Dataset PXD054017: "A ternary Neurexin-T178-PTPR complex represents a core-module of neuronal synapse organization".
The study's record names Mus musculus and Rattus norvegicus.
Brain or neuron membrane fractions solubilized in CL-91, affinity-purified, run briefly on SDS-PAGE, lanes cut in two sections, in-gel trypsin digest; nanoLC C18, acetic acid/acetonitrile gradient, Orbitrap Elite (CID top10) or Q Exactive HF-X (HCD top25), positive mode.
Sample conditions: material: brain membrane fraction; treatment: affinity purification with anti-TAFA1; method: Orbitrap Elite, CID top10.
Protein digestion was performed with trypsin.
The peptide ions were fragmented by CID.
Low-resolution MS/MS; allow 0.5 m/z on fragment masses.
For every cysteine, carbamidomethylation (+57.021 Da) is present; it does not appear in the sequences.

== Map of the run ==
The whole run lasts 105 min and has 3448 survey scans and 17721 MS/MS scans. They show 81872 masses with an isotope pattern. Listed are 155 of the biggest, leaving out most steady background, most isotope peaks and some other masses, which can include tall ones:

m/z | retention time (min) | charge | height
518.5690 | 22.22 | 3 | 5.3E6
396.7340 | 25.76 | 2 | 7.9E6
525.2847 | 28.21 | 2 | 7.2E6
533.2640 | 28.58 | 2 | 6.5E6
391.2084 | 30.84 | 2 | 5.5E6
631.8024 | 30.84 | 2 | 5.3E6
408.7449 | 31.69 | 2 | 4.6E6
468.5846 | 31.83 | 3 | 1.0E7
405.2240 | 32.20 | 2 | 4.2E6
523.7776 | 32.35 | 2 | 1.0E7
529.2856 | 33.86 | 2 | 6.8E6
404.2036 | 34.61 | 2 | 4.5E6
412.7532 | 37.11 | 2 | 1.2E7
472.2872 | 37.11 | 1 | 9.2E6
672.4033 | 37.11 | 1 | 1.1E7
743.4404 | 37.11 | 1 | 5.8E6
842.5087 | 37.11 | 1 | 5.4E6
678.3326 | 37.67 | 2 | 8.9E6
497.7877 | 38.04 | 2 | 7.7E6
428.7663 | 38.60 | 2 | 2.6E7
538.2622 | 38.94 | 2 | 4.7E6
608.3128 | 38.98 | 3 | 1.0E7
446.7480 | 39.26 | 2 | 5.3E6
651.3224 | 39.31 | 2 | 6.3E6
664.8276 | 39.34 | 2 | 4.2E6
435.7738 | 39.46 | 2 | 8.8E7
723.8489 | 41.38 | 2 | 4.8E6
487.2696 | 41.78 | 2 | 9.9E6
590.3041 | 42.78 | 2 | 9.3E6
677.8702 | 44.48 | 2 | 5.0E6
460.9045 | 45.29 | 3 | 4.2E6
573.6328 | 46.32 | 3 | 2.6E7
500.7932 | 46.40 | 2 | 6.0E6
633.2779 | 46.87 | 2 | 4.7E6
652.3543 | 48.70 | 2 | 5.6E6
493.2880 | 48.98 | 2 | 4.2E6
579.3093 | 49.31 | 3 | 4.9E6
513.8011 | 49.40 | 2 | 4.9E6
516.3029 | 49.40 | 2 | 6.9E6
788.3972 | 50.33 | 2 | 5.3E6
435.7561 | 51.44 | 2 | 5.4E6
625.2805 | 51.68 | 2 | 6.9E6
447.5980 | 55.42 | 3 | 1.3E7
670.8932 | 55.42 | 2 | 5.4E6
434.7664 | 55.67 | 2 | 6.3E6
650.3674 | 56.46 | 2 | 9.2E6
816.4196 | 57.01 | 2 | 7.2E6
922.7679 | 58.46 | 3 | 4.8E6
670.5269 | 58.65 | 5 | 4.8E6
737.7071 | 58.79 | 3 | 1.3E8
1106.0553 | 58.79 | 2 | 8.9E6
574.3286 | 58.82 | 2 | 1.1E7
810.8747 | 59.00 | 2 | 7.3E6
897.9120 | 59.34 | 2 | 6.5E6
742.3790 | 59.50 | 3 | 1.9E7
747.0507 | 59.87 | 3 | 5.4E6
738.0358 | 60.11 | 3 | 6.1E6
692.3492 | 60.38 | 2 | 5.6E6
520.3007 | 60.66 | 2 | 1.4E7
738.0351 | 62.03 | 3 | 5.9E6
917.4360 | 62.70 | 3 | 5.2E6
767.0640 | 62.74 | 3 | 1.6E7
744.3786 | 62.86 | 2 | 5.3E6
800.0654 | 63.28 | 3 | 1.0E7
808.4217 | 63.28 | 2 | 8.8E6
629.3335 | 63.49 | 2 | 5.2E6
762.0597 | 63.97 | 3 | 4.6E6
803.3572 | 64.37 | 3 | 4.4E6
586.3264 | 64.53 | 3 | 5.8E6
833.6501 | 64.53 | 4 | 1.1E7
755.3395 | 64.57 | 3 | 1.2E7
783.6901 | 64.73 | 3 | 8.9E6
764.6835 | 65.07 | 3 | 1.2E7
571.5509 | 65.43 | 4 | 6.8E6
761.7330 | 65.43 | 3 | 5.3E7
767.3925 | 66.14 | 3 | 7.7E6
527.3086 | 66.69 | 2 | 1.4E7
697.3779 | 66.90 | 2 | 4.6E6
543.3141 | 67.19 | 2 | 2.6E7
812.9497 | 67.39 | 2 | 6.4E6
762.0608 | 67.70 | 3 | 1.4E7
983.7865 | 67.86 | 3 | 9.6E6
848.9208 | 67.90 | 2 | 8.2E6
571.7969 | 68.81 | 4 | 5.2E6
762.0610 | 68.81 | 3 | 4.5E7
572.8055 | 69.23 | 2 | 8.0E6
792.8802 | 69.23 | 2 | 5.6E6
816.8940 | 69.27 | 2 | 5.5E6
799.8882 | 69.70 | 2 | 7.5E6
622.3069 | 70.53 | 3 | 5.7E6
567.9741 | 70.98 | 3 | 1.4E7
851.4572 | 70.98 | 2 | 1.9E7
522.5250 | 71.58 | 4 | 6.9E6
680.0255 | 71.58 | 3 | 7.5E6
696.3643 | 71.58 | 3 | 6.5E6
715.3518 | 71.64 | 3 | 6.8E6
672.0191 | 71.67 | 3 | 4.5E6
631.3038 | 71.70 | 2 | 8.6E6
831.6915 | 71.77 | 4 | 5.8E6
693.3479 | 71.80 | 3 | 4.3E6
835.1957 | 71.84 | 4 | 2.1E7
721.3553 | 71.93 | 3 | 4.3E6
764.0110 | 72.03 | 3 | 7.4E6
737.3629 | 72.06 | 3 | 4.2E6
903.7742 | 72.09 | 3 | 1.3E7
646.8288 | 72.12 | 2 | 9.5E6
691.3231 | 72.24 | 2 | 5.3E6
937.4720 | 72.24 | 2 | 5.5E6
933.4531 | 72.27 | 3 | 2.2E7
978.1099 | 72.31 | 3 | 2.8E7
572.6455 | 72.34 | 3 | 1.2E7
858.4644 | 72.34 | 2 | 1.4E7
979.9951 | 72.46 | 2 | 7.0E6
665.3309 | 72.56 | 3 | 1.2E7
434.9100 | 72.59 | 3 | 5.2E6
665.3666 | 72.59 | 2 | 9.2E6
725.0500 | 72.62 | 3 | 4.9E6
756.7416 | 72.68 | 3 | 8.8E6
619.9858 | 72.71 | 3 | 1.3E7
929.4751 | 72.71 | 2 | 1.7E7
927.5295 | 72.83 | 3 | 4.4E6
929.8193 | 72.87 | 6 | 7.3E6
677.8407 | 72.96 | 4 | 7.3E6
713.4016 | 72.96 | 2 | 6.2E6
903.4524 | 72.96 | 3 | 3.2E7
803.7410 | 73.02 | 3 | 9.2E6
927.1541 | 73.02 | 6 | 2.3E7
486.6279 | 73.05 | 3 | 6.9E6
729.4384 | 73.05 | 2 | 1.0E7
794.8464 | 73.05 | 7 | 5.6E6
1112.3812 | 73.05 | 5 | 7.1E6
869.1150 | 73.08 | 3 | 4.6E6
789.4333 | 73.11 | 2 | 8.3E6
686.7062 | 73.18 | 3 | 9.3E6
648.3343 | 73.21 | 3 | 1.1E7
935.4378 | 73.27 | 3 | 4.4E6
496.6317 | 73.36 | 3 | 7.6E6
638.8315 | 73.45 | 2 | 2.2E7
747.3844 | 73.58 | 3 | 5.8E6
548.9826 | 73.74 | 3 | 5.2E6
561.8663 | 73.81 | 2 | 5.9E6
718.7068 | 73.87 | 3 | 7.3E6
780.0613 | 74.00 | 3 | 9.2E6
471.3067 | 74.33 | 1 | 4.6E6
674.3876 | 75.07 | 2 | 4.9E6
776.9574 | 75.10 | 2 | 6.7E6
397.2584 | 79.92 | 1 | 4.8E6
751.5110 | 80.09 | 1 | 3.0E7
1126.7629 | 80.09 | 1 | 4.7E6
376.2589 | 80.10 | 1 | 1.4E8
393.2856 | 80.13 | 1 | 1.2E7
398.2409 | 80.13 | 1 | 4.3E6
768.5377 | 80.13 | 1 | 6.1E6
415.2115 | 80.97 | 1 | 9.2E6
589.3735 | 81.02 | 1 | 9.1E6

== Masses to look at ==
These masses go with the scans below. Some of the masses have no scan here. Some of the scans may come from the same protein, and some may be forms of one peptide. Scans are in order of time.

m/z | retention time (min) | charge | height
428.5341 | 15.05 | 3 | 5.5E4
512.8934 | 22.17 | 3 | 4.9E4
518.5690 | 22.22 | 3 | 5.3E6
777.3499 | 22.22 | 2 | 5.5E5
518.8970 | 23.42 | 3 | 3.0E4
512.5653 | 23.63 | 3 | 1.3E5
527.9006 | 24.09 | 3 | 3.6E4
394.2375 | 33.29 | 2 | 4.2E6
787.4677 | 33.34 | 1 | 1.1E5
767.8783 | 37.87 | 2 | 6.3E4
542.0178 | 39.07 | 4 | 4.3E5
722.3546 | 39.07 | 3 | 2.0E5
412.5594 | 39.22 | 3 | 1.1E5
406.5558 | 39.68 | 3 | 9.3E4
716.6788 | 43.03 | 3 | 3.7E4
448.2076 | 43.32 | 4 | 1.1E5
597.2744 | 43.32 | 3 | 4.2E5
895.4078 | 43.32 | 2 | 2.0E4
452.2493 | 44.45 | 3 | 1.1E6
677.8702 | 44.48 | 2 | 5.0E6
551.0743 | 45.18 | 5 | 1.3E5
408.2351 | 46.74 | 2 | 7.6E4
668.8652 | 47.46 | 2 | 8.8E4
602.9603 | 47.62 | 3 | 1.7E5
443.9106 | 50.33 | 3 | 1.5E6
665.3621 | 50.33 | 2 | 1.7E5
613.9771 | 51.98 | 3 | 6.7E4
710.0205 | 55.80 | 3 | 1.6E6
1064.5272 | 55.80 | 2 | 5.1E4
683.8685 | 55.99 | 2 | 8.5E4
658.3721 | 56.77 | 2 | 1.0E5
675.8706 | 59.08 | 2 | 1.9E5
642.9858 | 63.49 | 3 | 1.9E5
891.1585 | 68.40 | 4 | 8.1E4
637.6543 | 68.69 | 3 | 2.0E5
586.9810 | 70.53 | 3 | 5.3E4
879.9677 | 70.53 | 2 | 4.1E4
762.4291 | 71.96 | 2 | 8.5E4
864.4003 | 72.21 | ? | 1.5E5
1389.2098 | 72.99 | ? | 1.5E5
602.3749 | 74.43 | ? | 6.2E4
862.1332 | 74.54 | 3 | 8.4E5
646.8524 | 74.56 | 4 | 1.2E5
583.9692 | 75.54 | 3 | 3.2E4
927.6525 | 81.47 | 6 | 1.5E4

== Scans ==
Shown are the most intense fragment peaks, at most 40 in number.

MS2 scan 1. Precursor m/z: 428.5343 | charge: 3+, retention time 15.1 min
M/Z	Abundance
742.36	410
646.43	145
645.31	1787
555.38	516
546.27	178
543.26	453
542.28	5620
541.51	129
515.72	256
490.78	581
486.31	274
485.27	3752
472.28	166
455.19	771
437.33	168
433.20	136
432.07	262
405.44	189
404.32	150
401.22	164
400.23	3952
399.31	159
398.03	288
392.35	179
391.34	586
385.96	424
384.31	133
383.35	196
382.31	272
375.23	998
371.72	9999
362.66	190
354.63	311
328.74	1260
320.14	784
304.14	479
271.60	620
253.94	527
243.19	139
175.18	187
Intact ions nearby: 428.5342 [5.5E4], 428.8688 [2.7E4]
Proposed sequence: unassigned

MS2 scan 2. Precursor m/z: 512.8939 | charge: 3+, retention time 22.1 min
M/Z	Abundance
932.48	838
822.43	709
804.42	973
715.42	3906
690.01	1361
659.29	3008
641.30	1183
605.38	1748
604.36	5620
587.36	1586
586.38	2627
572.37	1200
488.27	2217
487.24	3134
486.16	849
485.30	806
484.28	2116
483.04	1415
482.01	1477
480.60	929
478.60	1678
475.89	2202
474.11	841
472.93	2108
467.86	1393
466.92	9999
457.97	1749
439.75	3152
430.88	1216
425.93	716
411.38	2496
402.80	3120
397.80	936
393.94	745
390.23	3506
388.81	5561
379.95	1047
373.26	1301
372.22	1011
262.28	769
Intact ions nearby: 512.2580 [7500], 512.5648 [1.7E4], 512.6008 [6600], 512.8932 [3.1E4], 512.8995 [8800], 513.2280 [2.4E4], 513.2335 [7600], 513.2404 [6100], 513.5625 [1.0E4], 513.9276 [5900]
Proposed sequence: NRDEGSYQ(-nh3)VDQSR
Reliability: 75%
Source protein: Neurexin-2 (Nrxn2, E9Q7X7), if the peptide is right
Assigned peaks: 262.28 -> y2+, 390.23 -> y3+, 604.36 -> y5+, 715.42 -> y6+, 439.75 -> y7++, 572.37 -> b5+, 659.29 -> b6+, 822.43 -> b7+, 466.92 -> b8++, 372.22 -> y3-H2O+, 373.26 -> y3-NH3+, 586.38 -> y5-H2O+, 430.88 -> y7-H2O++, 641.30 -> b6-H2O+, 402.80 -> b7-H2O++, 487.24 -> y4-H2O+ or a4+, 605.38 -> y5+ 13C

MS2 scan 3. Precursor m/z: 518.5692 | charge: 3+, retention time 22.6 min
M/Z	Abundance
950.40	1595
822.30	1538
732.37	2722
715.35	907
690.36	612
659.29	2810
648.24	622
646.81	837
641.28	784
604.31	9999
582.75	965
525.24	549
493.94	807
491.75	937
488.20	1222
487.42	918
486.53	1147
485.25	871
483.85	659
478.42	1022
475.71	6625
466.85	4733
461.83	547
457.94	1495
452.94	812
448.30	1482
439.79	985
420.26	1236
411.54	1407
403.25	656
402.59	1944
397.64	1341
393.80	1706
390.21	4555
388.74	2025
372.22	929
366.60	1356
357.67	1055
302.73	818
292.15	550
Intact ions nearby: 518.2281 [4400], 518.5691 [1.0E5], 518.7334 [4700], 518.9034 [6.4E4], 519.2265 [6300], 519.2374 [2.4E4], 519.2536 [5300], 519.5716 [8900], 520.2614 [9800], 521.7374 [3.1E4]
Proposed sequence: NRDEGSYQVDQSR
Reliability: 99%
Source protein: Neurexin-2 (Nrxn2, E9Q7X7)
Assigned peaks: 390.21 -> y3+, 604.31 -> y5+, 302.73 -> y5++, 732.37 -> y6+, 366.60 -> y6++, 448.30 -> y7++, 491.75 -> y8++, 659.29 -> b6+, 822.30 -> b7+, 411.54 -> b7++, 950.40 -> b8+, 475.71 -> b8++, 525.24 -> b9++, 582.75 -> b10++, 646.81 -> b11++, 690.36 -> b12++, 372.22 -> y3-H2O+, 488.20 -> y4-NH3+, 715.35 -> y6-NH3+, 357.67 -> y6-H2O++, 641.28 -> b6-H2O+, 466.85 -> b8-H2O++

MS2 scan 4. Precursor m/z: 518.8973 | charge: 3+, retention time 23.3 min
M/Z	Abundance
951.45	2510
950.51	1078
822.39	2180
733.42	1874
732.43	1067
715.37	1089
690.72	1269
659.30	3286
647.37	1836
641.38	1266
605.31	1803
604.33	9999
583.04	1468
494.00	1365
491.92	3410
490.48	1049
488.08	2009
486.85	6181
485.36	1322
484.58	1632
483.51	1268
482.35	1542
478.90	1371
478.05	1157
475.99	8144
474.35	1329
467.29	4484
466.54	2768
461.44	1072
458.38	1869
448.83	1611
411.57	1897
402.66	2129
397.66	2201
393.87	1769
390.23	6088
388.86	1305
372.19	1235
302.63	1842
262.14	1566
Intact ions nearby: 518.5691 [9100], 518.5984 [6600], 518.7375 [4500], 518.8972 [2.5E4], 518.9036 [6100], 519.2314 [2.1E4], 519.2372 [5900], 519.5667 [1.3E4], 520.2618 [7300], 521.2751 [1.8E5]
Against scan 3, the neutral mass is about 0.98 Da heavier. Shared peaks include that scan's b7+, b7++, b8++, b12++, y3+, y5+, y5++ and y8++.
Proposed sequence: NRDEGSYQ(deam)VDQSR
Reliability: 95%
Source protein: Neurexin-2 (Nrxn2, E9Q7X7)
Assigned peaks: 262.14 -> y2+, 390.23 -> y3+, 604.33 -> y5+, 302.63 -> y5++, 733.42 -> y6+, 448.83 -> y7++, 491.92 -> y8++, 659.30 -> b6+, 822.39 -> b7+, 411.57 -> b7++, 951.45 -> b8+, 475.99 -> b8++, 647.37 -> b11++, 690.72 -> b12++, 372.19 -> y3-H2O+, 715.37 -> y6-H2O+, 402.66 -> b7-H2O++, 467.29 -> b8-H2O++, 605.31 -> y5+ 13C

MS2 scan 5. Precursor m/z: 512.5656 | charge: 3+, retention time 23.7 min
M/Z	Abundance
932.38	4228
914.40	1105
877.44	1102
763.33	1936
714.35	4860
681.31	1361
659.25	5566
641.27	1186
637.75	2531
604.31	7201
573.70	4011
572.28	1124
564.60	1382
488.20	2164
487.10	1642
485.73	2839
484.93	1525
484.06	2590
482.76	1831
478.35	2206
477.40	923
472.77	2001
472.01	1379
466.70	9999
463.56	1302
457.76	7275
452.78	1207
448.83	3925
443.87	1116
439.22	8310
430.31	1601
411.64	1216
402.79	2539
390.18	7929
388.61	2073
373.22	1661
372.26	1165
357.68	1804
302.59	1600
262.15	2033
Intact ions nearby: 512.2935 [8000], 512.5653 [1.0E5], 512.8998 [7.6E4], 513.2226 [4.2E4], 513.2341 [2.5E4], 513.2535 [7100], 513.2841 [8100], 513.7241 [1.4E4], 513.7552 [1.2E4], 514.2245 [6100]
Proposed sequence: unidentified

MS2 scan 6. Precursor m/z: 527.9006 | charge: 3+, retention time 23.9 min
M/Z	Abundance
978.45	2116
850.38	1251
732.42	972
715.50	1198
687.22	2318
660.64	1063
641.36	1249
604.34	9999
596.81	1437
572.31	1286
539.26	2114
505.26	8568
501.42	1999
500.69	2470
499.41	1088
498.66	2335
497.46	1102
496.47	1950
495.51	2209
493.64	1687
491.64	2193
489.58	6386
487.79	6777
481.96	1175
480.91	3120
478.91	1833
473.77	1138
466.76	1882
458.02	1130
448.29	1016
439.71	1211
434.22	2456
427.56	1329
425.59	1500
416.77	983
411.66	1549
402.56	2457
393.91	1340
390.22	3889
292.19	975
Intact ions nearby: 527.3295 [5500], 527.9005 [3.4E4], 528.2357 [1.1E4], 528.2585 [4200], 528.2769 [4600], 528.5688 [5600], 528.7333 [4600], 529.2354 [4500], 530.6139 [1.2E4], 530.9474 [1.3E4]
Compared with scan 3, the neutral mass is about 27.99 Da heavier. The peaks in common include scan 3's y3+, y5+, y6+, y7++ and y8++. Moved by the same mass, divided by the ion's charge: that scan's b6+ to 687.22, b7+ to 850.38, b7++ to 425.59, b8+ to 978.45, b8++ to 489.58.
Proposed sequence: (fo)-NRDEGSYQVDQSR
Reliability: 70%
Also possible: NRDEGS(fo)YQVDQSR (20%)
The site of the modification is ambiguous.
Source protein: Neurexin-2 (Nrxn2, E9Q7X7)
Assigned peaks (first sequence): 390.22 -> y3+, 505.26 -> y4+, 604.34 -> y5+, 732.42 -> y6+, 448.29 -> y7++, 491.64 -> y8++, 687.22 -> b6+, 850.38 -> b7+, 425.59 -> b7++, 978.45 -> b8+, 489.58 -> b8++, 539.26 -> b9++, 596.81 -> b10++, 416.77 -> b7-H2O++, 572.31 -> a5+, 480.91 -> y12+++ or b8-H2O++

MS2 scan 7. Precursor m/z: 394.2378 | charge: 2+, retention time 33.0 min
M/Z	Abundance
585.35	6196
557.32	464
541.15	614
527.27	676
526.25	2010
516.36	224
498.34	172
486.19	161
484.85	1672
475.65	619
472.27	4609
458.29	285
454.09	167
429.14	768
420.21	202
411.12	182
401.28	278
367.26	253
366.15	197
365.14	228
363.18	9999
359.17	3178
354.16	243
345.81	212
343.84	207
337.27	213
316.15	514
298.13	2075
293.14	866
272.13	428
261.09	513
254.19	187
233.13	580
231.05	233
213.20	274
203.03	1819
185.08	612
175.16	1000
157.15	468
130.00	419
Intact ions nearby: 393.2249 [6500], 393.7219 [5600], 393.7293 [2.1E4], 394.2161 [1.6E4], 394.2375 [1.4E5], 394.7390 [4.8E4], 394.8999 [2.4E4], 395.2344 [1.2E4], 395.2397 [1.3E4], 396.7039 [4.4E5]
Proposed sequence: TTLLSPR
Reliability: 99%
Source protein: Neurexin-2 (Nrxn2, E9Q7X7) (or a close relative)
Assigned peaks: 272.13 -> y2+, 359.17 -> y3+, 472.27 -> y4+, 585.35 -> y5+, 293.14 -> y5++, 203.03 -> b2+, 316.15 -> b3+, 516.36 -> b5+, 157.15 -> y1-H2O+, 185.08 -> b2-H2O+, 298.13 -> b3-H2O+, 401.28 -> a4+, 175.16 -> y1+ or a2+

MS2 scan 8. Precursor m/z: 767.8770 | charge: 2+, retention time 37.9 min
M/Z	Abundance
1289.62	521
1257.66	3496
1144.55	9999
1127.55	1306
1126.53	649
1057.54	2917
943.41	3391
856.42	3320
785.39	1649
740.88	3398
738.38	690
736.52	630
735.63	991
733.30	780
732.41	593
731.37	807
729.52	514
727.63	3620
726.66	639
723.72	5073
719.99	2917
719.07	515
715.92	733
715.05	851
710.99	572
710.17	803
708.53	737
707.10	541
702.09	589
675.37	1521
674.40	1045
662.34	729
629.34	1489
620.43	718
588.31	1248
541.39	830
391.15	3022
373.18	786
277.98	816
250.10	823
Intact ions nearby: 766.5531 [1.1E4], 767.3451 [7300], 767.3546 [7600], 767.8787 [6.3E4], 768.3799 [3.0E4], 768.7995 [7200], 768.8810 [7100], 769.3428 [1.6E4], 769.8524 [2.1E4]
Proposed sequence: NYISNSAQ(-nh3)SNGAVVK
Reliability: 65%
Also possible: NYISNSAQSN(-nh3)GAVVK (5%)
The site of the modification is ambiguous.
Source protein: Neurexin-2 (Nrxn2, E9Q7X7) (or a close relative), if the peptide is right
Assigned peaks (first sequence): 674.40 -> y7+, 785.39 -> y8+, 856.42 -> y9+, 943.41 -> y10+, 1057.54 -> y11+, 1144.55 -> y12+, 1257.66 -> y13+, 629.34 -> y13++, 277.98 -> b2+, 391.15 -> b3+, 1289.62 -> b13+, 1126.53 -> y12-H2O+, 1127.55 -> y12-NH3+, 620.43 -> y13-H2O++, 373.18 -> b3-H2O+, 662.34 -> b6-NH3+, 733.30 -> b7-NH3+, 250.10 -> a2+

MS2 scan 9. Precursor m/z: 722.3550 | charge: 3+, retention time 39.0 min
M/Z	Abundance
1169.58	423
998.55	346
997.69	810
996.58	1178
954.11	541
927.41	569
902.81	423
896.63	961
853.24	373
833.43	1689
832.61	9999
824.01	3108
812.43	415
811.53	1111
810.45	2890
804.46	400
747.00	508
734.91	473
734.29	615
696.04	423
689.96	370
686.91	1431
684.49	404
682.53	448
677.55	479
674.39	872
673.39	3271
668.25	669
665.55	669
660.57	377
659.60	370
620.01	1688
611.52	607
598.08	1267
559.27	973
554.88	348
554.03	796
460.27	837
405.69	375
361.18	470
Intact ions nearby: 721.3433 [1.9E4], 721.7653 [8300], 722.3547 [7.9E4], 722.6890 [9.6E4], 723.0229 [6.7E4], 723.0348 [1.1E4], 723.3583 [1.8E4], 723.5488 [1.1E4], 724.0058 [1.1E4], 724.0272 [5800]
Proposed sequence: GNSDKPVNDNQWHNVVVSR
Reliability: 99%
Source protein: Neurexin-2 (Nrxn2, E9Q7X7)
Assigned peaks: 361.18 -> y3+, 460.27 -> y4+, 559.27 -> y5+, 673.39 -> y6+, 810.45 -> y7+, 405.69 -> y7++, 996.58 -> y8+, 620.01 -> y10++, 677.55 -> y11++, 734.29 -> y12++, 832.61 -> y14++, 896.63 -> y15++, 598.08 -> y15+++, 954.11 -> y16++, 927.41 -> b9+, 1169.58 -> b11+, 747.00 -> b13++, 902.81 -> b16++, 674.39 -> y6+ 13C, 811.53 -> y7+ 13C

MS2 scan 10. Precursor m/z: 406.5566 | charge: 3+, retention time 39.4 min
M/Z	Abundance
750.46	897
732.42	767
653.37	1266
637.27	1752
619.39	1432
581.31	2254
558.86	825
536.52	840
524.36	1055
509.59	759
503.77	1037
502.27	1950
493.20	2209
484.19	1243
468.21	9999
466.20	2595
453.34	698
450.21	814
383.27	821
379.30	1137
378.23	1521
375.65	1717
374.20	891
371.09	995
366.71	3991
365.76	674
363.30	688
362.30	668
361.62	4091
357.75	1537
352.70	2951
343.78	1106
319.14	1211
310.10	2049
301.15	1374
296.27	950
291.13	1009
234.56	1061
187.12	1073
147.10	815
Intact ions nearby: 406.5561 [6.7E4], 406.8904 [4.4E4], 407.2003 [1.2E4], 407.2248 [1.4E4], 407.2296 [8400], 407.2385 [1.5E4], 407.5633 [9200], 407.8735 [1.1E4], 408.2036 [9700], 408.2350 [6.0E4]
Proposed sequence: TIHTPSLASYK
Reliability: 99%
Source protein: Sickle tail protein (Skt, A2AQ25)
Assigned peaks: 147.10 -> y1+, 310.10 -> y2+, 468.21 -> y4+, 234.56 -> y4++, 581.31 -> y5+, 291.13 -> y5++, 383.27 -> y7++, 502.27 -> y9++, 558.86 -> y10++, 453.34 -> b4+, 637.27 -> b6+, 319.14 -> b6++, 750.46 -> b7+, 375.65 -> b7++, 536.52 -> b10++, 450.21 -> y4-H2O+, 732.42 -> b7-H2O+, 366.71 -> b7-H2O++, 187.12 -> a2+

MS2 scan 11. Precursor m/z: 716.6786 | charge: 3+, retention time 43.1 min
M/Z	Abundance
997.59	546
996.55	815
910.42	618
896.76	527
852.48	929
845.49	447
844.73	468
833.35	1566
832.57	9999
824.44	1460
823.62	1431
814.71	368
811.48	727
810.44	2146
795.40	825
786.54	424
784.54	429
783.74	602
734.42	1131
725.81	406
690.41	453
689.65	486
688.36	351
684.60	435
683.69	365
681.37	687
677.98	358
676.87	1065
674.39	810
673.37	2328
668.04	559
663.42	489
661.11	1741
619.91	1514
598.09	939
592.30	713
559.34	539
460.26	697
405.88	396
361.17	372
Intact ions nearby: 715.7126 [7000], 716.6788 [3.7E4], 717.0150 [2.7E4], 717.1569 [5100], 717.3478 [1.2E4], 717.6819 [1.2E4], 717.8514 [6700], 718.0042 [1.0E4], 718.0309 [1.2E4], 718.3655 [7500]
Against scan 9, this peptide measures about 17.03 Da lighter. Recurring here: that scan's y6+, y7+, y7++, y8+, y10++, y12++, y14++ and y15+++. Moved by the same mass: that scan's b9+ to 910.42.
Proposed sequence: GN(-nh3)SDKPVNDNQWHNVVVSR
Reliability: 70%
Source protein: Neurexin-2 (Nrxn2, E9Q7X7), if the peptide is right
Assigned peaks: 361.17 -> y3+, 460.26 -> y4+, 559.34 -> y5+, 673.37 -> y6+, 810.44 -> y7+, 405.88 -> y7++, 996.55 -> y8+, 619.91 -> y10++, 734.42 -> y12++, 832.57 -> y14++, 598.09 -> y15+++, 681.37 -> b7+, 795.40 -> b8+, 910.42 -> b9+, 823.62 -> y14-H2O++, 674.39 -> y6+ 13C, 811.48 -> y7+ 13C

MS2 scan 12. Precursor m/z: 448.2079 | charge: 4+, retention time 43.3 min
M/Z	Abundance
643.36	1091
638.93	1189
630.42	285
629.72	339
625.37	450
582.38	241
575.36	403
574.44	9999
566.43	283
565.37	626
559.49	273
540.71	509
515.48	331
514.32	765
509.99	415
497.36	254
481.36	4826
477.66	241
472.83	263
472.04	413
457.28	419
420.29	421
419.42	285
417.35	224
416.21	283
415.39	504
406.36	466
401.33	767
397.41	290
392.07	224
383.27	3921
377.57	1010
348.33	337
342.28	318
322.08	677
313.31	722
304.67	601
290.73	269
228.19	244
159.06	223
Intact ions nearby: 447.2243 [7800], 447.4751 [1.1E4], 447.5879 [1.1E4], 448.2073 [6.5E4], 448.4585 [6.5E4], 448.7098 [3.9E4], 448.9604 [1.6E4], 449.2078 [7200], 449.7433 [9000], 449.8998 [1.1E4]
Proposed sequence: KVNDGEWCHVDFQR
Reliability: 99%
Source protein: Neurexin-2 (Nrxn2, E9Q7X7)
Assigned peaks: 481.36 -> y7++, 574.44 -> y8++, 383.27 -> y8+++, 638.93 -> y9++, 228.19 -> b2+, 342.28 -> b3+, 457.28 -> b4+, 514.32 -> b5+, 643.36 -> b6+, 625.37 -> b6-H2O+, 377.57 -> y8-H2O+++ or y8-NH3+++, 159.06 -> W immonium, 515.48 -> b5+ 13C

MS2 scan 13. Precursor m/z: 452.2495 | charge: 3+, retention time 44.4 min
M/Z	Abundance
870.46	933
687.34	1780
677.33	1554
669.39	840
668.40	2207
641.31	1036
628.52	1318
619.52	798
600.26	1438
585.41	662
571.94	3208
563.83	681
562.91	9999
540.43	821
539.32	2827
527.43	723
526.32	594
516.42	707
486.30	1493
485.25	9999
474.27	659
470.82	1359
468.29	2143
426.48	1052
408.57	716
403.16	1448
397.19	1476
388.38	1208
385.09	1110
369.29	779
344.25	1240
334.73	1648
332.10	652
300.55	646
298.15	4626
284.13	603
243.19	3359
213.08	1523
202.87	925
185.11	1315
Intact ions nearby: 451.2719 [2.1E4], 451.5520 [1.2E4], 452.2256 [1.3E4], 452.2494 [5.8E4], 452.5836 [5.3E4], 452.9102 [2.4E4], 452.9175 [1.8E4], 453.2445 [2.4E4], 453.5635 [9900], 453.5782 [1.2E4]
Proposed sequence: VLALAAESDPNVR
Reliability: 99%
Source protein: Neurexin-2 (Nrxn2, E9Q7X7)
Assigned peaks: 485.25 -> y4+, 243.19 -> y4++, 600.26 -> y5+, 300.55 -> y5++, 687.34 -> y6+, 344.25 -> y6++, 408.57 -> y7++, 571.94 -> y11++, 628.52 -> y12++, 213.08 -> b2+, 284.13 -> b3+, 397.19 -> b4+, 468.29 -> b5+, 539.32 -> b6+, 668.40 -> b7+, 334.73 -> b7++, 870.46 -> b9+, 470.82 -> y9-H2O++, 527.43 -> y10-H2O++, 562.91 -> y11-H2O++, 619.52 -> y12-H2O++, 185.11 -> a2+, 486.30 -> y4+ 13C, 540.43 -> b6+ 13C, 669.39 -> b7+ 13C

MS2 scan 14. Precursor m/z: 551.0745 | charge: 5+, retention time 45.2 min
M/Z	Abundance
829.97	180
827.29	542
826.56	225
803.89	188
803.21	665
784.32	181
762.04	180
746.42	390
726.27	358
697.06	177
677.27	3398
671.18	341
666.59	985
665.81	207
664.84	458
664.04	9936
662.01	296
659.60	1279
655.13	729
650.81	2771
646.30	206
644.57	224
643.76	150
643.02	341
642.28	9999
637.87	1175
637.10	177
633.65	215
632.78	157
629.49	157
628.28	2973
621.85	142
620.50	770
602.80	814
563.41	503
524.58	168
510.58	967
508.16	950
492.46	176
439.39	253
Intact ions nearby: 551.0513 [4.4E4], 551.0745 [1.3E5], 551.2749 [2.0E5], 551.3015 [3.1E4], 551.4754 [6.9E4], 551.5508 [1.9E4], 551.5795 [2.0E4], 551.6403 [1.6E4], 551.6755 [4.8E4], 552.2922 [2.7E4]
Proposed sequence: unknown

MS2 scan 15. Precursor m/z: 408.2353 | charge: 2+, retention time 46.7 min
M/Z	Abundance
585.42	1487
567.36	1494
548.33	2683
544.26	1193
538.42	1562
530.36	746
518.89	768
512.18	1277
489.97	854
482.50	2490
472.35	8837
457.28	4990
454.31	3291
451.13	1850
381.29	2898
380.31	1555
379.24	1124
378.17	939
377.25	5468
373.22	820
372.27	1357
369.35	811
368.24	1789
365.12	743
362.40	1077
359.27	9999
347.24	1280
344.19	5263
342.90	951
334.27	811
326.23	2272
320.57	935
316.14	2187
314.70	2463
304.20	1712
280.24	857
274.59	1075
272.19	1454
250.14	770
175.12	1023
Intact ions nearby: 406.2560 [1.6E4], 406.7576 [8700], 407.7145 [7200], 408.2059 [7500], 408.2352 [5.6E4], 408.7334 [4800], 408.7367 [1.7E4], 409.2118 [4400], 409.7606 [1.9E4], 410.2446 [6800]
Compared with scan 7, this peptide measures about 28.00 Da heavier. The peaks in common include that scan's y2+, y3+, y4+ and y5+. Moved by the same mass: that scan's b3+ to 344.19, b5+ to 544.26.
Proposed sequence: (fo)-TTLLSPR
Reliability: 90%
Source protein: Neurexin-2 (Nrxn2, E9Q7X7) (or a close relative)
Assigned peaks: 175.12 -> y1+, 272.19 -> y2+, 359.27 -> y3+, 472.35 -> y4+, 585.42 -> y5+, 344.19 -> b3+, 457.28 -> b4+, 544.26 -> b5+, 567.36 -> y5-H2O+, 326.23 -> b3-H2O+, 316.14 -> a3+

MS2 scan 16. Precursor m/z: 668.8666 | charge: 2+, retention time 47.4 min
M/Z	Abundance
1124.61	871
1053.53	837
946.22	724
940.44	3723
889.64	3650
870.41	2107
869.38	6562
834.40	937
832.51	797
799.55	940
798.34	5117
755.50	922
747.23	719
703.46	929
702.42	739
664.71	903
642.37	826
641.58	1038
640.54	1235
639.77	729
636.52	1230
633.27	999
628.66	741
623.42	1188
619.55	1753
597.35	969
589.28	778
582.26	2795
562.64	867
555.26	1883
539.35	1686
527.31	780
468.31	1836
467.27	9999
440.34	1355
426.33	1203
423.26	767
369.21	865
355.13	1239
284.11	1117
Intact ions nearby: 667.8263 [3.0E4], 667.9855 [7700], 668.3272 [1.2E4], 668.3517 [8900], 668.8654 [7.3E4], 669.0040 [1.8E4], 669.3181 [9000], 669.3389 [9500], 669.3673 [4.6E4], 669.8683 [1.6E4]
Proposed sequence: none found

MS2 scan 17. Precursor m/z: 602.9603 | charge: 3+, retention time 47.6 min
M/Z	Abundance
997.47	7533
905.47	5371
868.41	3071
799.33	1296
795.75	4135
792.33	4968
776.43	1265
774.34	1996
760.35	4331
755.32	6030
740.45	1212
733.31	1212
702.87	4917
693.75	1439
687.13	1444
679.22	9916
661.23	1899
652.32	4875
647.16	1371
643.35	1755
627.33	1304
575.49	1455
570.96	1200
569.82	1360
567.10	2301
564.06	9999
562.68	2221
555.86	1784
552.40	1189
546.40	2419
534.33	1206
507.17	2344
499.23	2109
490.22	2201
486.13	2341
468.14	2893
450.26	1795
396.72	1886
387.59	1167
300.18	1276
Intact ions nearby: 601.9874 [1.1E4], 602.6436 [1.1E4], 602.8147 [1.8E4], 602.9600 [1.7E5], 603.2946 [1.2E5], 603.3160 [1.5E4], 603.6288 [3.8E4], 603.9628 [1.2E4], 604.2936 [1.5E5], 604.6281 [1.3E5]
Proposed sequence: ESADTLRLELDGGQM(ox)R
Reliability: 99%
Source protein: Neurexin-2 (Nrxn2, E9Q7X7)
Assigned peaks: 450.26 -> y3+, 507.17 -> y4+, 564.06 -> y5+, 679.22 -> y6+, 792.33 -> y7+, 396.72 -> y7++, 652.32 -> y11++, 702.87 -> y12++, 760.35 -> y13++, 795.75 -> y14++, 661.23 -> y6-H2O+, 774.34 -> y7-H2O+, 643.35 -> y11-H2O++, 486.13 -> b5-H2O+, 755.32 -> b7-H2O+, 868.41 -> b8-H2O+, 997.47 -> b9-H2O+, 499.23 -> b9-H2O++, 555.86 -> b10-H2O++

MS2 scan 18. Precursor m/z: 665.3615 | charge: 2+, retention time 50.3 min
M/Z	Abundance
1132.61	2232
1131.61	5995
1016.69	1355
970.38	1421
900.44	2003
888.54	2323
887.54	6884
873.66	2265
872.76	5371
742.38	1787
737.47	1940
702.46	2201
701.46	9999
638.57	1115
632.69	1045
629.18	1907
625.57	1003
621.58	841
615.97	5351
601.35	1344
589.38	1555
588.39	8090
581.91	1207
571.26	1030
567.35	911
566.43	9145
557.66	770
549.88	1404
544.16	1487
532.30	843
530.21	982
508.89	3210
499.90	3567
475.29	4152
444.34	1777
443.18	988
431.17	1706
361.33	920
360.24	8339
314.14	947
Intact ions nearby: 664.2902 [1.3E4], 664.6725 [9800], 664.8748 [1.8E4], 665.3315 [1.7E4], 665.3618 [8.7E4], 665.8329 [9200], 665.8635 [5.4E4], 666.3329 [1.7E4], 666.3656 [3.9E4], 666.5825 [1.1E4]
Proposed sequence: VVDEWLLDKGR
Reliability: 99%
Source protein: Neurexin-2 (Nrxn2, E9Q7X7) (or a close relative)
Assigned peaks: 360.24 -> y3+, 475.29 -> y4+, 588.39 -> y5+, 701.46 -> y6+, 887.54 -> y7+, 444.34 -> y7++, 1016.69 -> y8+, 508.89 -> y8++, 1131.61 -> y9+, 566.43 -> y9++, 615.97 -> y10++, 314.14 -> b3+, 443.18 -> b4+, 629.18 -> b5+, 742.38 -> b6+, 970.38 -> b8+, 549.88 -> b9++, 601.35 -> a5+, 361.33 -> y3+ 13C, 589.38 -> y5+ 13C, 702.46 -> y6+ 13C, 888.54 -> y7+ 13C, 1132.61 -> y9+ 13C

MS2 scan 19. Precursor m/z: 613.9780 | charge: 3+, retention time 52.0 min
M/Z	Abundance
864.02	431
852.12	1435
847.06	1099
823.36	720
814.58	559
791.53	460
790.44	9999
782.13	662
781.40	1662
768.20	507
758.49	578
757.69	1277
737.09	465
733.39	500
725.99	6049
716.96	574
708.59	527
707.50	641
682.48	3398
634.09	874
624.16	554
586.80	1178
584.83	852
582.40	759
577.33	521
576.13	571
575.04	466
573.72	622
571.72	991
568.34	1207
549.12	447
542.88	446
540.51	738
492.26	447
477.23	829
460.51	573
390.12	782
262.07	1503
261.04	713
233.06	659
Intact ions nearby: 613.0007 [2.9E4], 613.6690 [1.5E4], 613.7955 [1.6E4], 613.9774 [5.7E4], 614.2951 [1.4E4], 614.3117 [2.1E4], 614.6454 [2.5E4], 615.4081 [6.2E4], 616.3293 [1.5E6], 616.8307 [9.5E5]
Proposed sequence: M(ox)LESPSVAIYIKDDSR
Reliability: 99%
Source protein: Sickle tail protein (Skt, A2AQ25)
Assigned peaks: 262.07 -> y2+, 492.26 -> y4+, 733.39 -> y6+, 634.09 -> y11++, 682.48 -> y12++, 725.99 -> y13++, 790.44 -> y14++, 847.06 -> y15++, 261.04 -> b2+, 390.12 -> b3+, 477.23 -> b4+, 233.06 -> a2+

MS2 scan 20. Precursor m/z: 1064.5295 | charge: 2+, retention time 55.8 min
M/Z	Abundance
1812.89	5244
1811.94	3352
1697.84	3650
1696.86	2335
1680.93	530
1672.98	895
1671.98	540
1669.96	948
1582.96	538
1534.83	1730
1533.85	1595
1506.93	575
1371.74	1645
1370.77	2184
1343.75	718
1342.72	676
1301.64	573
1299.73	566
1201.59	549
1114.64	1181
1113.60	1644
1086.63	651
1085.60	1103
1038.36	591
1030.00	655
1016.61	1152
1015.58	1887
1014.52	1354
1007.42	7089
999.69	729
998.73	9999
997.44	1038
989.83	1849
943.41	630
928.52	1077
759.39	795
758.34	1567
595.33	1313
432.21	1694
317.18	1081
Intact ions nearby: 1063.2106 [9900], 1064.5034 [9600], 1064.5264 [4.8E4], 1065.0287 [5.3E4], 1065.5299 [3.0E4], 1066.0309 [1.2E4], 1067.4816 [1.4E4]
Proposed sequence: DQGRPFQGQVSGLYYN(deam)GLK
Reliability: 98%
Source protein: Neurexin-2 (Nrxn2, E9Q7X7)
Assigned peaks: 317.18 -> y3+, 432.21 -> y4+, 595.33 -> y5+, 758.34 -> y6+, 928.52 -> y8+, 1015.58 -> y9+, 1114.64 -> y10+, 1299.73 -> y12+, 1671.98 -> y15+, 1007.42 -> y18++, 1014.52 -> b9+, 1113.60 -> b10+, 1370.77 -> b13+, 1533.85 -> b14+, 1696.86 -> b15+, 1811.94 -> b16+, 997.44 -> b9-NH3+, 1085.60 -> a10+, 1342.72 -> a13+, 759.39 -> y6+ 13C, 1016.61 -> y9+ 13C, 1371.74 -> b13+ 13C, 1534.83 -> b14+ 13C

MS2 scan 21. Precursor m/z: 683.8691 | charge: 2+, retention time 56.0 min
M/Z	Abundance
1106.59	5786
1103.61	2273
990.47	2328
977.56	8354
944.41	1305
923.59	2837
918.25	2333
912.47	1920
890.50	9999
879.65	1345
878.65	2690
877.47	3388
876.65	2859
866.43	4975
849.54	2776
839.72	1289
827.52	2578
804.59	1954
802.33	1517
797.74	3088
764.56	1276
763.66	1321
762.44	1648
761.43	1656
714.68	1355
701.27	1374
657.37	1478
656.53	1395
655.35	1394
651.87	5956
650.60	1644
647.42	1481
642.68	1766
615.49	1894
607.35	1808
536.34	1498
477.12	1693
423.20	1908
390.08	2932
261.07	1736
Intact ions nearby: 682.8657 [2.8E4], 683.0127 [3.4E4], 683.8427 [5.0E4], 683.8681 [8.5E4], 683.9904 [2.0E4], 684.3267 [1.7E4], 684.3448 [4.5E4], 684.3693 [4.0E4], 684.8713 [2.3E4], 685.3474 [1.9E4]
Compared with scan 19, the neutral mass is about 473.19 Da lighter. Shared peaks include scan 19's b2+, b3+ and b4+.
Proposed sequence: M(ox)LESPSVAIYIK
Reliability: 99%
Source protein: Sickle tail protein (Skt, A2AQ25)
Assigned peaks: 423.20 -> y3+, 536.34 -> y4+, 607.35 -> y5+, 890.50 -> y8+, 977.56 -> y9+, 1106.59 -> y10+, 261.07 -> b2+, 390.08 -> b3+, 477.12 -> b4+, 944.41 -> b9+

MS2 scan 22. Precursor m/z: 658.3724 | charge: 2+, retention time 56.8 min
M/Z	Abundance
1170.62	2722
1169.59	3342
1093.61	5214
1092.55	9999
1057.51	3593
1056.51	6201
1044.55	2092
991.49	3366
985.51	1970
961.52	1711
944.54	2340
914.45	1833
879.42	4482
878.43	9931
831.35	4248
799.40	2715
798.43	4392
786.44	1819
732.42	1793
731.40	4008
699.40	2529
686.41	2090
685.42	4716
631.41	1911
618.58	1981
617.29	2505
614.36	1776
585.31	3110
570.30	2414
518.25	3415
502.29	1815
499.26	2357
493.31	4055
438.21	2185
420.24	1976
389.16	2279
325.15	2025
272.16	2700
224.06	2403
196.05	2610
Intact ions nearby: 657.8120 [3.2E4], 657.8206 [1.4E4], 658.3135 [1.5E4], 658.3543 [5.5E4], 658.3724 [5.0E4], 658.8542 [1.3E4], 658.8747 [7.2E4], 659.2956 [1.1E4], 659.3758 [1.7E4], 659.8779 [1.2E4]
Proposed sequence: QLT(-h2o)IFNSQAAIK
Reliability: 65%
Source protein: Neurexin-2 (Nrxn2, E9Q7X7), if the peptide is right
Assigned peaks: 617.29 -> y6+, 731.40 -> y7+, 878.43 -> y8+, 991.49 -> y9+, 325.15 -> b3+, 438.21 -> b4+, 585.31 -> b5+, 699.40 -> b6+, 786.44 -> b7+, 914.45 -> b8+, 985.51 -> b9+, 1056.51 -> b10+, 1169.59 -> b11+, 224.06 -> b2-H2O+, 420.24 -> b4-H2O+, 732.42 -> y7+ 13C, 879.42 -> y8+ 13C, 1057.51 -> b10+ 13C

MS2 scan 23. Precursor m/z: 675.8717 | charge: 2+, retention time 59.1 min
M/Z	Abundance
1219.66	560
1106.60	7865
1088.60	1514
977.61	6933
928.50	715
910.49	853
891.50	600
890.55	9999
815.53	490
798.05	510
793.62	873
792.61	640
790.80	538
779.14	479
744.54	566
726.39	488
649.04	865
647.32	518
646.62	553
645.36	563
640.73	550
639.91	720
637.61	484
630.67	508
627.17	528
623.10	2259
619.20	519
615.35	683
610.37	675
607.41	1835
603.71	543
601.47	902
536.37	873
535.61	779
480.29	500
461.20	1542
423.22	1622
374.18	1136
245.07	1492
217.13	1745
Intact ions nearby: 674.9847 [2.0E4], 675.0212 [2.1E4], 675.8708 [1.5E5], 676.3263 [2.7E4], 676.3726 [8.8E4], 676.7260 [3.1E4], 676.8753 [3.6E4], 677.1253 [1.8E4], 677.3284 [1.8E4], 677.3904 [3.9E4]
Against scan 21, the neutral mass is about 15.99 Da lighter. Recurring here: that scan's y3+, y4+, y5+, y8+, y9+ and y10+. Shifted by that mass: that scan's b2+ to 245.07, b3+ to 374.18, b4+ to 461.20, b9+ to 928.50.
Proposed sequence: MLESPSVAIYIK
Reliability: 99%
Source protein: Sickle tail protein (Skt, A2AQ25)
Assigned peaks: 423.22 -> y3+, 536.37 -> y4+, 607.41 -> y5+, 793.62 -> y7+, 890.55 -> y8+, 977.61 -> y9+, 1106.60 -> y10+, 1219.66 -> y11+, 610.37 -> y11++, 245.07 -> b2+, 374.18 -> b3+, 461.20 -> b4+, 645.36 -> b6+, 744.54 -> b7+, 815.53 -> b8+, 928.50 -> b9+, 480.29 -> y9-H2O++, 1088.60 -> y10-H2O+, 601.47 -> y11-H2O++, 627.17 -> b6-H2O+, 726.39 -> b7-H2O+, 910.49 -> b9-H2O+, 217.13 -> a2+, 891.50 -> y8+ 13C

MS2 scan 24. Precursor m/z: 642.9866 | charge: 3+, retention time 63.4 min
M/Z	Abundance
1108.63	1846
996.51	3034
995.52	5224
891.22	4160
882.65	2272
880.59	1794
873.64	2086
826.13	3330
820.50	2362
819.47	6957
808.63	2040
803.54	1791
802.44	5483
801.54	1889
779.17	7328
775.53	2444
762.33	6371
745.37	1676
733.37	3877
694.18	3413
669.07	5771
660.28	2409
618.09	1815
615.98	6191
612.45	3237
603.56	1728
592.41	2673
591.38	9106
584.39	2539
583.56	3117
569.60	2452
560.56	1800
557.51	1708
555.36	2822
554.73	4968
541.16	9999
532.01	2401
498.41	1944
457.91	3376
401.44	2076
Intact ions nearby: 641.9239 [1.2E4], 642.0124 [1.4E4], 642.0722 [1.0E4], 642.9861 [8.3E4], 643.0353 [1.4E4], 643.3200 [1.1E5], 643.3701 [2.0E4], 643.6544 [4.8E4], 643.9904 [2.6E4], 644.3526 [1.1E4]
Proposed sequence: GYIHYVFDLGNGPSLM(ox)K
Reliability: 90%
Source protein: Neurexin-2 (Nrxn2, E9Q7X7)
Assigned peaks: 591.38 -> y5+, 762.33 -> y7+, 819.47 -> y8+, 532.01 -> y14+++, 733.37 -> b6+, 880.59 -> b7+, 995.52 -> b8+, 498.41 -> b8++, 1108.63 -> b9+, 554.73 -> b9++, 583.56 -> b10++, 669.07 -> b12++, 891.22 -> b16++, 745.37 -> y7-NH3+, 401.44 -> y8-H2O++, 808.63 -> b15-H2O++, 592.41 -> y5+ 13C, 820.50 -> y8+ 13C, 996.51 -> b8+ 13C

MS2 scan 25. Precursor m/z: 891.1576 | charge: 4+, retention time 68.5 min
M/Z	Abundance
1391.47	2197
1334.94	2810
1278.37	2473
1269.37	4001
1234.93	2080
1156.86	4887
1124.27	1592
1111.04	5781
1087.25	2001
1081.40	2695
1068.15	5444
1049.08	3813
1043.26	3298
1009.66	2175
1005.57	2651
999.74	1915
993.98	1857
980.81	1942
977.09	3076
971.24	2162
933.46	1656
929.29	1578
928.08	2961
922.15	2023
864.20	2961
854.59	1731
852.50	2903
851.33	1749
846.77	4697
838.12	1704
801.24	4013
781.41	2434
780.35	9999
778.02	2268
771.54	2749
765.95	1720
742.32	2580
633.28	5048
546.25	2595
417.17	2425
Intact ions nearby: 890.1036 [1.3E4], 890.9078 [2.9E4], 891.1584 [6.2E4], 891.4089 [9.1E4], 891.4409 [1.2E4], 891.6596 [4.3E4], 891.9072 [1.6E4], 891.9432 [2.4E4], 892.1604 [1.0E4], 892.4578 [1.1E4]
Proposed sequence: FCSEEEHPM(ox)EGPAHLTLN(deam)SEVGSLLFSEGGAGR
Reliability: 50%
Also possible: FCSEEEHPM(ox)EGPAHLTLNSEVGSLLFSEGGAGR picked at isotope +1 (40%)
Either deamidation, or the instrument picked a heavier isotope.
Source protein: Neurexin-2 (Nrxn2, E9Q7X7)
Assigned peaks (first sequence): 417.17 -> y5+, 546.25 -> y6+, 633.28 -> y7+, 780.35 -> y8+, 1049.08 -> b18++, 1156.86 -> b20++, 1234.93 -> b22++, 1278.37 -> b23++, 1334.94 -> b24++, 1391.47 -> b25++, 977.09 -> b26+++, 1068.15 -> b29+++, 1087.25 -> b30+++, 1111.04 -> b31+++, 781.41 -> y8+ 13C

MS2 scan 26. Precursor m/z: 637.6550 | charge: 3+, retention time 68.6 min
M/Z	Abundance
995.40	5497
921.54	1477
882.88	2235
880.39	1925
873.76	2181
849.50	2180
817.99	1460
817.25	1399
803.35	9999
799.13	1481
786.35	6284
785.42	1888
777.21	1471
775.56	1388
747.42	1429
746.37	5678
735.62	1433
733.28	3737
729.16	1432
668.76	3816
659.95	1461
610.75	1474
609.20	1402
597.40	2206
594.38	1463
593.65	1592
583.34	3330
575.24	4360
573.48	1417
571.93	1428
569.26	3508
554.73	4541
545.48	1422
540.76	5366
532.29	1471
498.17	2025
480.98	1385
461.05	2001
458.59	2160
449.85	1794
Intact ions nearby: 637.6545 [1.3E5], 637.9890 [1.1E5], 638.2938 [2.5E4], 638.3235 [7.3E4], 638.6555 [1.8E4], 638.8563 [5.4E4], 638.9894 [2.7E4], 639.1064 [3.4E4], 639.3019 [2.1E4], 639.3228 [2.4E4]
Relative to scan 24, the neutral mass is about 15.99 Da lighter. Shared peaks include that scan's b6+, b7+, b8+, b8++, b9++, b10++ and b12++. Moved by the same mass, divided by the ion's charge: scan 24's b16++ to 882.88, y5+ to 575.24, y7+ to 746.37, y8+ to 803.35.
Proposed sequence: GYIHYVFDLGNGPSLMK
Reliability: 99%
Source protein: Neurexin-2 (Nrxn2, E9Q7X7)
Assigned peaks: 575.24 -> y5+, 746.37 -> y7+, 803.35 -> y8+, 458.59 -> y9++, 733.28 -> b6+, 880.39 -> b7+, 995.40 -> b8+, 498.17 -> b8++, 554.73 -> b9++, 583.34 -> b10++, 668.76 -> b12++, 882.88 -> b16++, 449.85 -> y9-H2O++, 659.95 -> b12-H2O++, 747.42 -> y7+ 13C

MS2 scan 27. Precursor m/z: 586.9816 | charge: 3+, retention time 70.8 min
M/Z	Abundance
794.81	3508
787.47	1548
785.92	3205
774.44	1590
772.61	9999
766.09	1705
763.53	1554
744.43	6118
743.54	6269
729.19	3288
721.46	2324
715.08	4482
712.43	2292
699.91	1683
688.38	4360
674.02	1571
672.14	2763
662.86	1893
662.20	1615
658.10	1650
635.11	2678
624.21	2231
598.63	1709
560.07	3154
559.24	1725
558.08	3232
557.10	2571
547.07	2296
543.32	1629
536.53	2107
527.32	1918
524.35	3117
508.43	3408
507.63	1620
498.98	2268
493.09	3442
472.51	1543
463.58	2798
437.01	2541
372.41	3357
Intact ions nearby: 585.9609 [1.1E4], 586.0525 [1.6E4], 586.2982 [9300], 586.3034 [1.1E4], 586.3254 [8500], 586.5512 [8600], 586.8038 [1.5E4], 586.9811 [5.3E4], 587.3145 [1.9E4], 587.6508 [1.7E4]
Proposed sequence: VDKWWGNGKELATVR
Reliability: 95%
Source protein: Large ribosomal subunit protein uL6 (AABR07026048.1, F1M7A9, Rattus norvegicus)
Assigned peaks: 688.38 -> y6+, 472.51 -> b8++, 536.53 -> b9++, 743.54 -> b13++

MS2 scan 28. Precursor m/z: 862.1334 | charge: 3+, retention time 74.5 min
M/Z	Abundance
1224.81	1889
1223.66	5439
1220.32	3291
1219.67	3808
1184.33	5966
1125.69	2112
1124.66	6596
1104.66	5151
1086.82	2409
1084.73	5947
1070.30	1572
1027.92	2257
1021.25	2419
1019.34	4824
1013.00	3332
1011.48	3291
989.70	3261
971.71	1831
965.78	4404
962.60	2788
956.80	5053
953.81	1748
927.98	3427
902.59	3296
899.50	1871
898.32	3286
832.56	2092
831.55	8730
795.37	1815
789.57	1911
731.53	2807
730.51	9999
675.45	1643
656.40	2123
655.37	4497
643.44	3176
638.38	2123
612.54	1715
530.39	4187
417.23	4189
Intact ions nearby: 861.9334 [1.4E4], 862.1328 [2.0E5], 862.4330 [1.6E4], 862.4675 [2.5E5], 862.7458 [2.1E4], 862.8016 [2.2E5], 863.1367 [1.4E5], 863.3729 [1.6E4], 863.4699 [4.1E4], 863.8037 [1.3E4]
Proposed sequence: AEVQNLGGELIVSGLDSATSLIQAAK
Reliability: 99%
Source protein: Isoform 3 of Catenin alpha-2 (Ctnna2, Q61301-3) (or a close relative)
Assigned peaks: 417.23 -> y4+, 530.39 -> y5+, 643.44 -> y6+, 730.51 -> y7+, 831.55 -> y8+, 902.59 -> y9+, 989.70 -> y10+, 1104.66 -> y11+, 965.78 -> y20++, 655.37 -> b6+, 1011.48 -> b10+, 1124.66 -> b11+, 1223.66 -> b12+, 612.54 -> b12++, 927.98 -> b19++, 971.71 -> b20++, 1027.92 -> b21++, 1084.73 -> b22++, 1184.33 -> b24++, 1219.67 -> b25++, 1070.30 -> y22-H2O++, 675.45 -> b14-H2O++, 789.57 -> b16-H2O++, 962.60 -> b20-H2O++, 656.40 -> b6+ 13C, 731.53 -> y7+ 13C, 832.56 -> y8+ 13C, 1125.69 -> b11+ 13C, 1224.81 -> b12+ 13C

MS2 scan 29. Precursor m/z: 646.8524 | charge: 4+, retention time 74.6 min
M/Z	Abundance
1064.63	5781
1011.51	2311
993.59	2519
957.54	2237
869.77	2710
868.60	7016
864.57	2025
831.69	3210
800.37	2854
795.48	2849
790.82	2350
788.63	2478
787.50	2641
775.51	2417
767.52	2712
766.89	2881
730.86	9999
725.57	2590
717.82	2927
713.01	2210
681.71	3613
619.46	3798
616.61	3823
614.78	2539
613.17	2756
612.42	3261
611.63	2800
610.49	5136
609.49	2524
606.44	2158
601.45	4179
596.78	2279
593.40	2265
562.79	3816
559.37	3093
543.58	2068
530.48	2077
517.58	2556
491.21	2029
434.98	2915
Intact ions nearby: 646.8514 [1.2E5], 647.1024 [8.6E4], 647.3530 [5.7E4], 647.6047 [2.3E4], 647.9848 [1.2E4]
The same neutral mass as scan 28, at another charge and at about the same time. Shared peaks include scan 28's b10+, y5+ and y8+.
Proposed sequence: AEVQNLGGELIVSGLDSATSLIQAAK
Reliability: 60%
Source protein: Isoform 3 of Catenin alpha-2 (Ctnna2, Q61301-3) (or a close relative), if the peptide is right
Assigned peaks: 530.48 -> y5+, 831.69 -> y8+, 609.49 -> y12++, 681.71 -> y14++, 730.86 -> y15++, 787.50 -> y16++, 1011.51 -> b10+, 993.59 -> b10-H2O+, 868.60 -> b18-H2O++

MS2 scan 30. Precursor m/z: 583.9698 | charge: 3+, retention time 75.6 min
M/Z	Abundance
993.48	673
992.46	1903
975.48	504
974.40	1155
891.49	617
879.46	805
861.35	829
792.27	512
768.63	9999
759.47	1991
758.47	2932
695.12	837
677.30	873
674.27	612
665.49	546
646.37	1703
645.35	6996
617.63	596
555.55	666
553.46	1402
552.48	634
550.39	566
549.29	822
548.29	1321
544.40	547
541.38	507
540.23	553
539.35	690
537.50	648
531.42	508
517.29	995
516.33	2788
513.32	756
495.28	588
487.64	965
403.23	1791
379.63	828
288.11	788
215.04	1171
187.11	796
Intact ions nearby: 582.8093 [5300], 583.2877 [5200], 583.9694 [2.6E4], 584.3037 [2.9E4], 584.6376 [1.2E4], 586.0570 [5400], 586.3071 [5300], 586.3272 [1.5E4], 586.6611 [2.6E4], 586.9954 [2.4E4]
Proposed sequence: DVFSDLDSLIELDLR
Reliability: 99%
Source protein: Isoform 2 of Leucine-rich repeat LGI family member 2 (Lgi2, Q8K4Z0-2) (or a close relative)
Assigned peaks: 288.11 -> y2+, 403.23 -> y3+, 516.33 -> y4+, 645.35 -> y5+, 758.47 -> y6+, 379.63 -> y6++, 537.50 -> y9++, 695.12 -> y12++, 768.63 -> y13++, 215.04 -> b2+, 677.30 -> b6+, 792.27 -> b7+, 879.46 -> b8+, 992.46 -> b9+, 553.46 -> b10++, 674.27 -> b12++, 861.35 -> b8-H2O+, 974.40 -> b9-H2O+, 487.64 -> b9-H2O++, 544.40 -> b10-H2O++, 665.49 -> b12-H2O++, 187.11 -> a2+, 517.29 -> y4+ 13C, 646.37 -> y5+ 13C, 975.48 -> b9-H2O+ 13C, 993.48 -> b9+ 13C

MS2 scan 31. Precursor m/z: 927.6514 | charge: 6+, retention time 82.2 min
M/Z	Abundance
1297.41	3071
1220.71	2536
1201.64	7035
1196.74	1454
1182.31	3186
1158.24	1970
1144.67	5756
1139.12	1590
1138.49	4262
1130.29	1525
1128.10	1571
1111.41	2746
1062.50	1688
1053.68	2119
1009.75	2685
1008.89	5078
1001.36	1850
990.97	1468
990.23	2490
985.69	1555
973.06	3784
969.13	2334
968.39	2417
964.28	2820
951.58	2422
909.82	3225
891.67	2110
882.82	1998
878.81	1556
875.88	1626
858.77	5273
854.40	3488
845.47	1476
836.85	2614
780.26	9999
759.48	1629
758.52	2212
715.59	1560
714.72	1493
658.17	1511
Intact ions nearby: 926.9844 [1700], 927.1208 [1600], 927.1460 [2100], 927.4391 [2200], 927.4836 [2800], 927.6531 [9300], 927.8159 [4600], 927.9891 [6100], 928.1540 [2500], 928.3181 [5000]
Proposed sequence: unassigned

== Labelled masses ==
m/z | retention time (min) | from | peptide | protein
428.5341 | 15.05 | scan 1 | not assigned | -
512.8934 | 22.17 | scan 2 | NRDEGSYQ(-nh3)VDQSR (uncertain) | Nrxn2, if the peptide is right
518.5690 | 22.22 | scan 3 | NRDEGSYQVDQSR | Nrxn2
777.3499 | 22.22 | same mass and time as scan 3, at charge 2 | NRDEGSYQVDQSR | Nrxn2
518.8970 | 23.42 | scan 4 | NRDEGSYQ(deam)VDQSR | Nrxn2
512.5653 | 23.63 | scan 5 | not assigned | -
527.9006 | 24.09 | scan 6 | (fo)-NRDEGSYQVDQSR (site uncertain) | Nrxn2
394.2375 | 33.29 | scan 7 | TTLLSPR | Nrxn2 (or a close relative)
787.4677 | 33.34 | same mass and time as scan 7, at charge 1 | TTLLSPR | Nrxn2 (or a close relative)
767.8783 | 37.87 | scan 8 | NYISNSAQ(-nh3)SNGAVVK (uncertain) | Nrxn2 (or a close relative), if the peptide is right
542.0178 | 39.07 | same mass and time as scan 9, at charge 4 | GNSDKPVNDNQWHNVVVSR | Nrxn2
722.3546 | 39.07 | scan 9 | GNSDKPVNDNQWHNVVVSR | Nrxn2
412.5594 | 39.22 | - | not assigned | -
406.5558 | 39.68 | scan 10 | TIHTPSLASYK | Skt
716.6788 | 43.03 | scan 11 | GN(-nh3)SDKPVNDNQWHNVVVSR (uncertain) | Nrxn2, if the peptide is right
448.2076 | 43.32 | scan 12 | KVNDGEWCHVDFQR | Nrxn2
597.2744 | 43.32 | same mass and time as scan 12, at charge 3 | KVNDGEWCHVDFQR | Nrxn2
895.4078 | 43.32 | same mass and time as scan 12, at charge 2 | KVNDGEWCHVDFQR | Nrxn2
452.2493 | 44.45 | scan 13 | VLALAAESDPNVR | Nrxn2
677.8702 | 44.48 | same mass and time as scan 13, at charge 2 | VLALAAESDPNVR | Nrxn2
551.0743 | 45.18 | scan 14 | not assigned | -
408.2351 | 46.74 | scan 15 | (fo)-TTLLSPR | Nrxn2 (or a close relative)
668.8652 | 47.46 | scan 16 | not assigned | -
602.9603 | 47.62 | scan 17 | ESADTLRLELDGGQM(ox)R | Nrxn2
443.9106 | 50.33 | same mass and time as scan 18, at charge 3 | VVDEWLLDKGR | Nrxn2 (or a close relative)
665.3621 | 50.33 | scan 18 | VVDEWLLDKGR | Nrxn2 (or a close relative)
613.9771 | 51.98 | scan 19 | M(ox)LESPSVAIYIKDDSR | Skt
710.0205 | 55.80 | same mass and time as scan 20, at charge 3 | DQGRPFQGQVSGLYYN(deam)GLK | Nrxn2
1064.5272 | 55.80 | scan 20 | DQGRPFQGQVSGLYYN(deam)GLK | Nrxn2
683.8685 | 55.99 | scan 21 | M(ox)LESPSVAIYIK | Skt
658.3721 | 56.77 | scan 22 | QLT(-h2o)IFNSQAAIK (uncertain) | Nrxn2, if the peptide is right
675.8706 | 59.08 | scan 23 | MLESPSVAIYIK | Skt
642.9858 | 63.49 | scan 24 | GYIHYVFDLGNGPSLM(ox)K | Nrxn2
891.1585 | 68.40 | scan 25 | FCSEEEHPM(ox)EGPAHLTLN(deam)SEVGSLLFSEGGAGR (uncertain) | Nrxn2
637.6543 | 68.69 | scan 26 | GYIHYVFDLGNGPSLMK | Nrxn2
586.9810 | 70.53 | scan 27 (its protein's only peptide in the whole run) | VDKWWGNGKELATVR | Large ribosomal subunit protein uL6 (F1M7A9) (rests on one peptide)
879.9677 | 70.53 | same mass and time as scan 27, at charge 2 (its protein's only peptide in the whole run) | VDKWWGNGKELATVR | Large ribosomal subunit protein uL6 (F1M7A9) (rests on one peptide)
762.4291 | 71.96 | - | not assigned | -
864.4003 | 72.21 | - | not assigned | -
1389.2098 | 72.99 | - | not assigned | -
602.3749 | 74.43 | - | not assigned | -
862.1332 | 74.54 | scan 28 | AEVQNLGGELIVSGLDSATSLIQAAK | Ctnna2 (or a close relative)
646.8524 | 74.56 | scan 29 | AEVQNLGGELIVSGLDSATSLIQAAK (uncertain) | Ctnna2 (or a close relative), if the peptide is right
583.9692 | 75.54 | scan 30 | DVFSDLDSLIELDLR | Lgi2 (or a close relative)
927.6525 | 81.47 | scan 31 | not assigned | -

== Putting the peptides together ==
- Scans 3, 4, 6, 7, 9, 12, 13, 15, 17, 18, 20, 24, 25 and 26: 10 peptides of Neurexin-2 (Nrxn2, E9Q7X7). These scans cover residues 240-272, 582-595, 776-791, 973-1008, 1274-1284, 1301-1332, 1524-1530 and 1660-1672 of its 1710 residues. 2 of the peptides could also come from a close relative. Scans 2, 8, 11 and 22 may belong here too.
- Scans 10, 19, 21 and 23: 3 peptides of Sickle tail protein (Skt, A2AQ25). These scans cover residues 226-241 and 1918-1928 of its 1946 residues.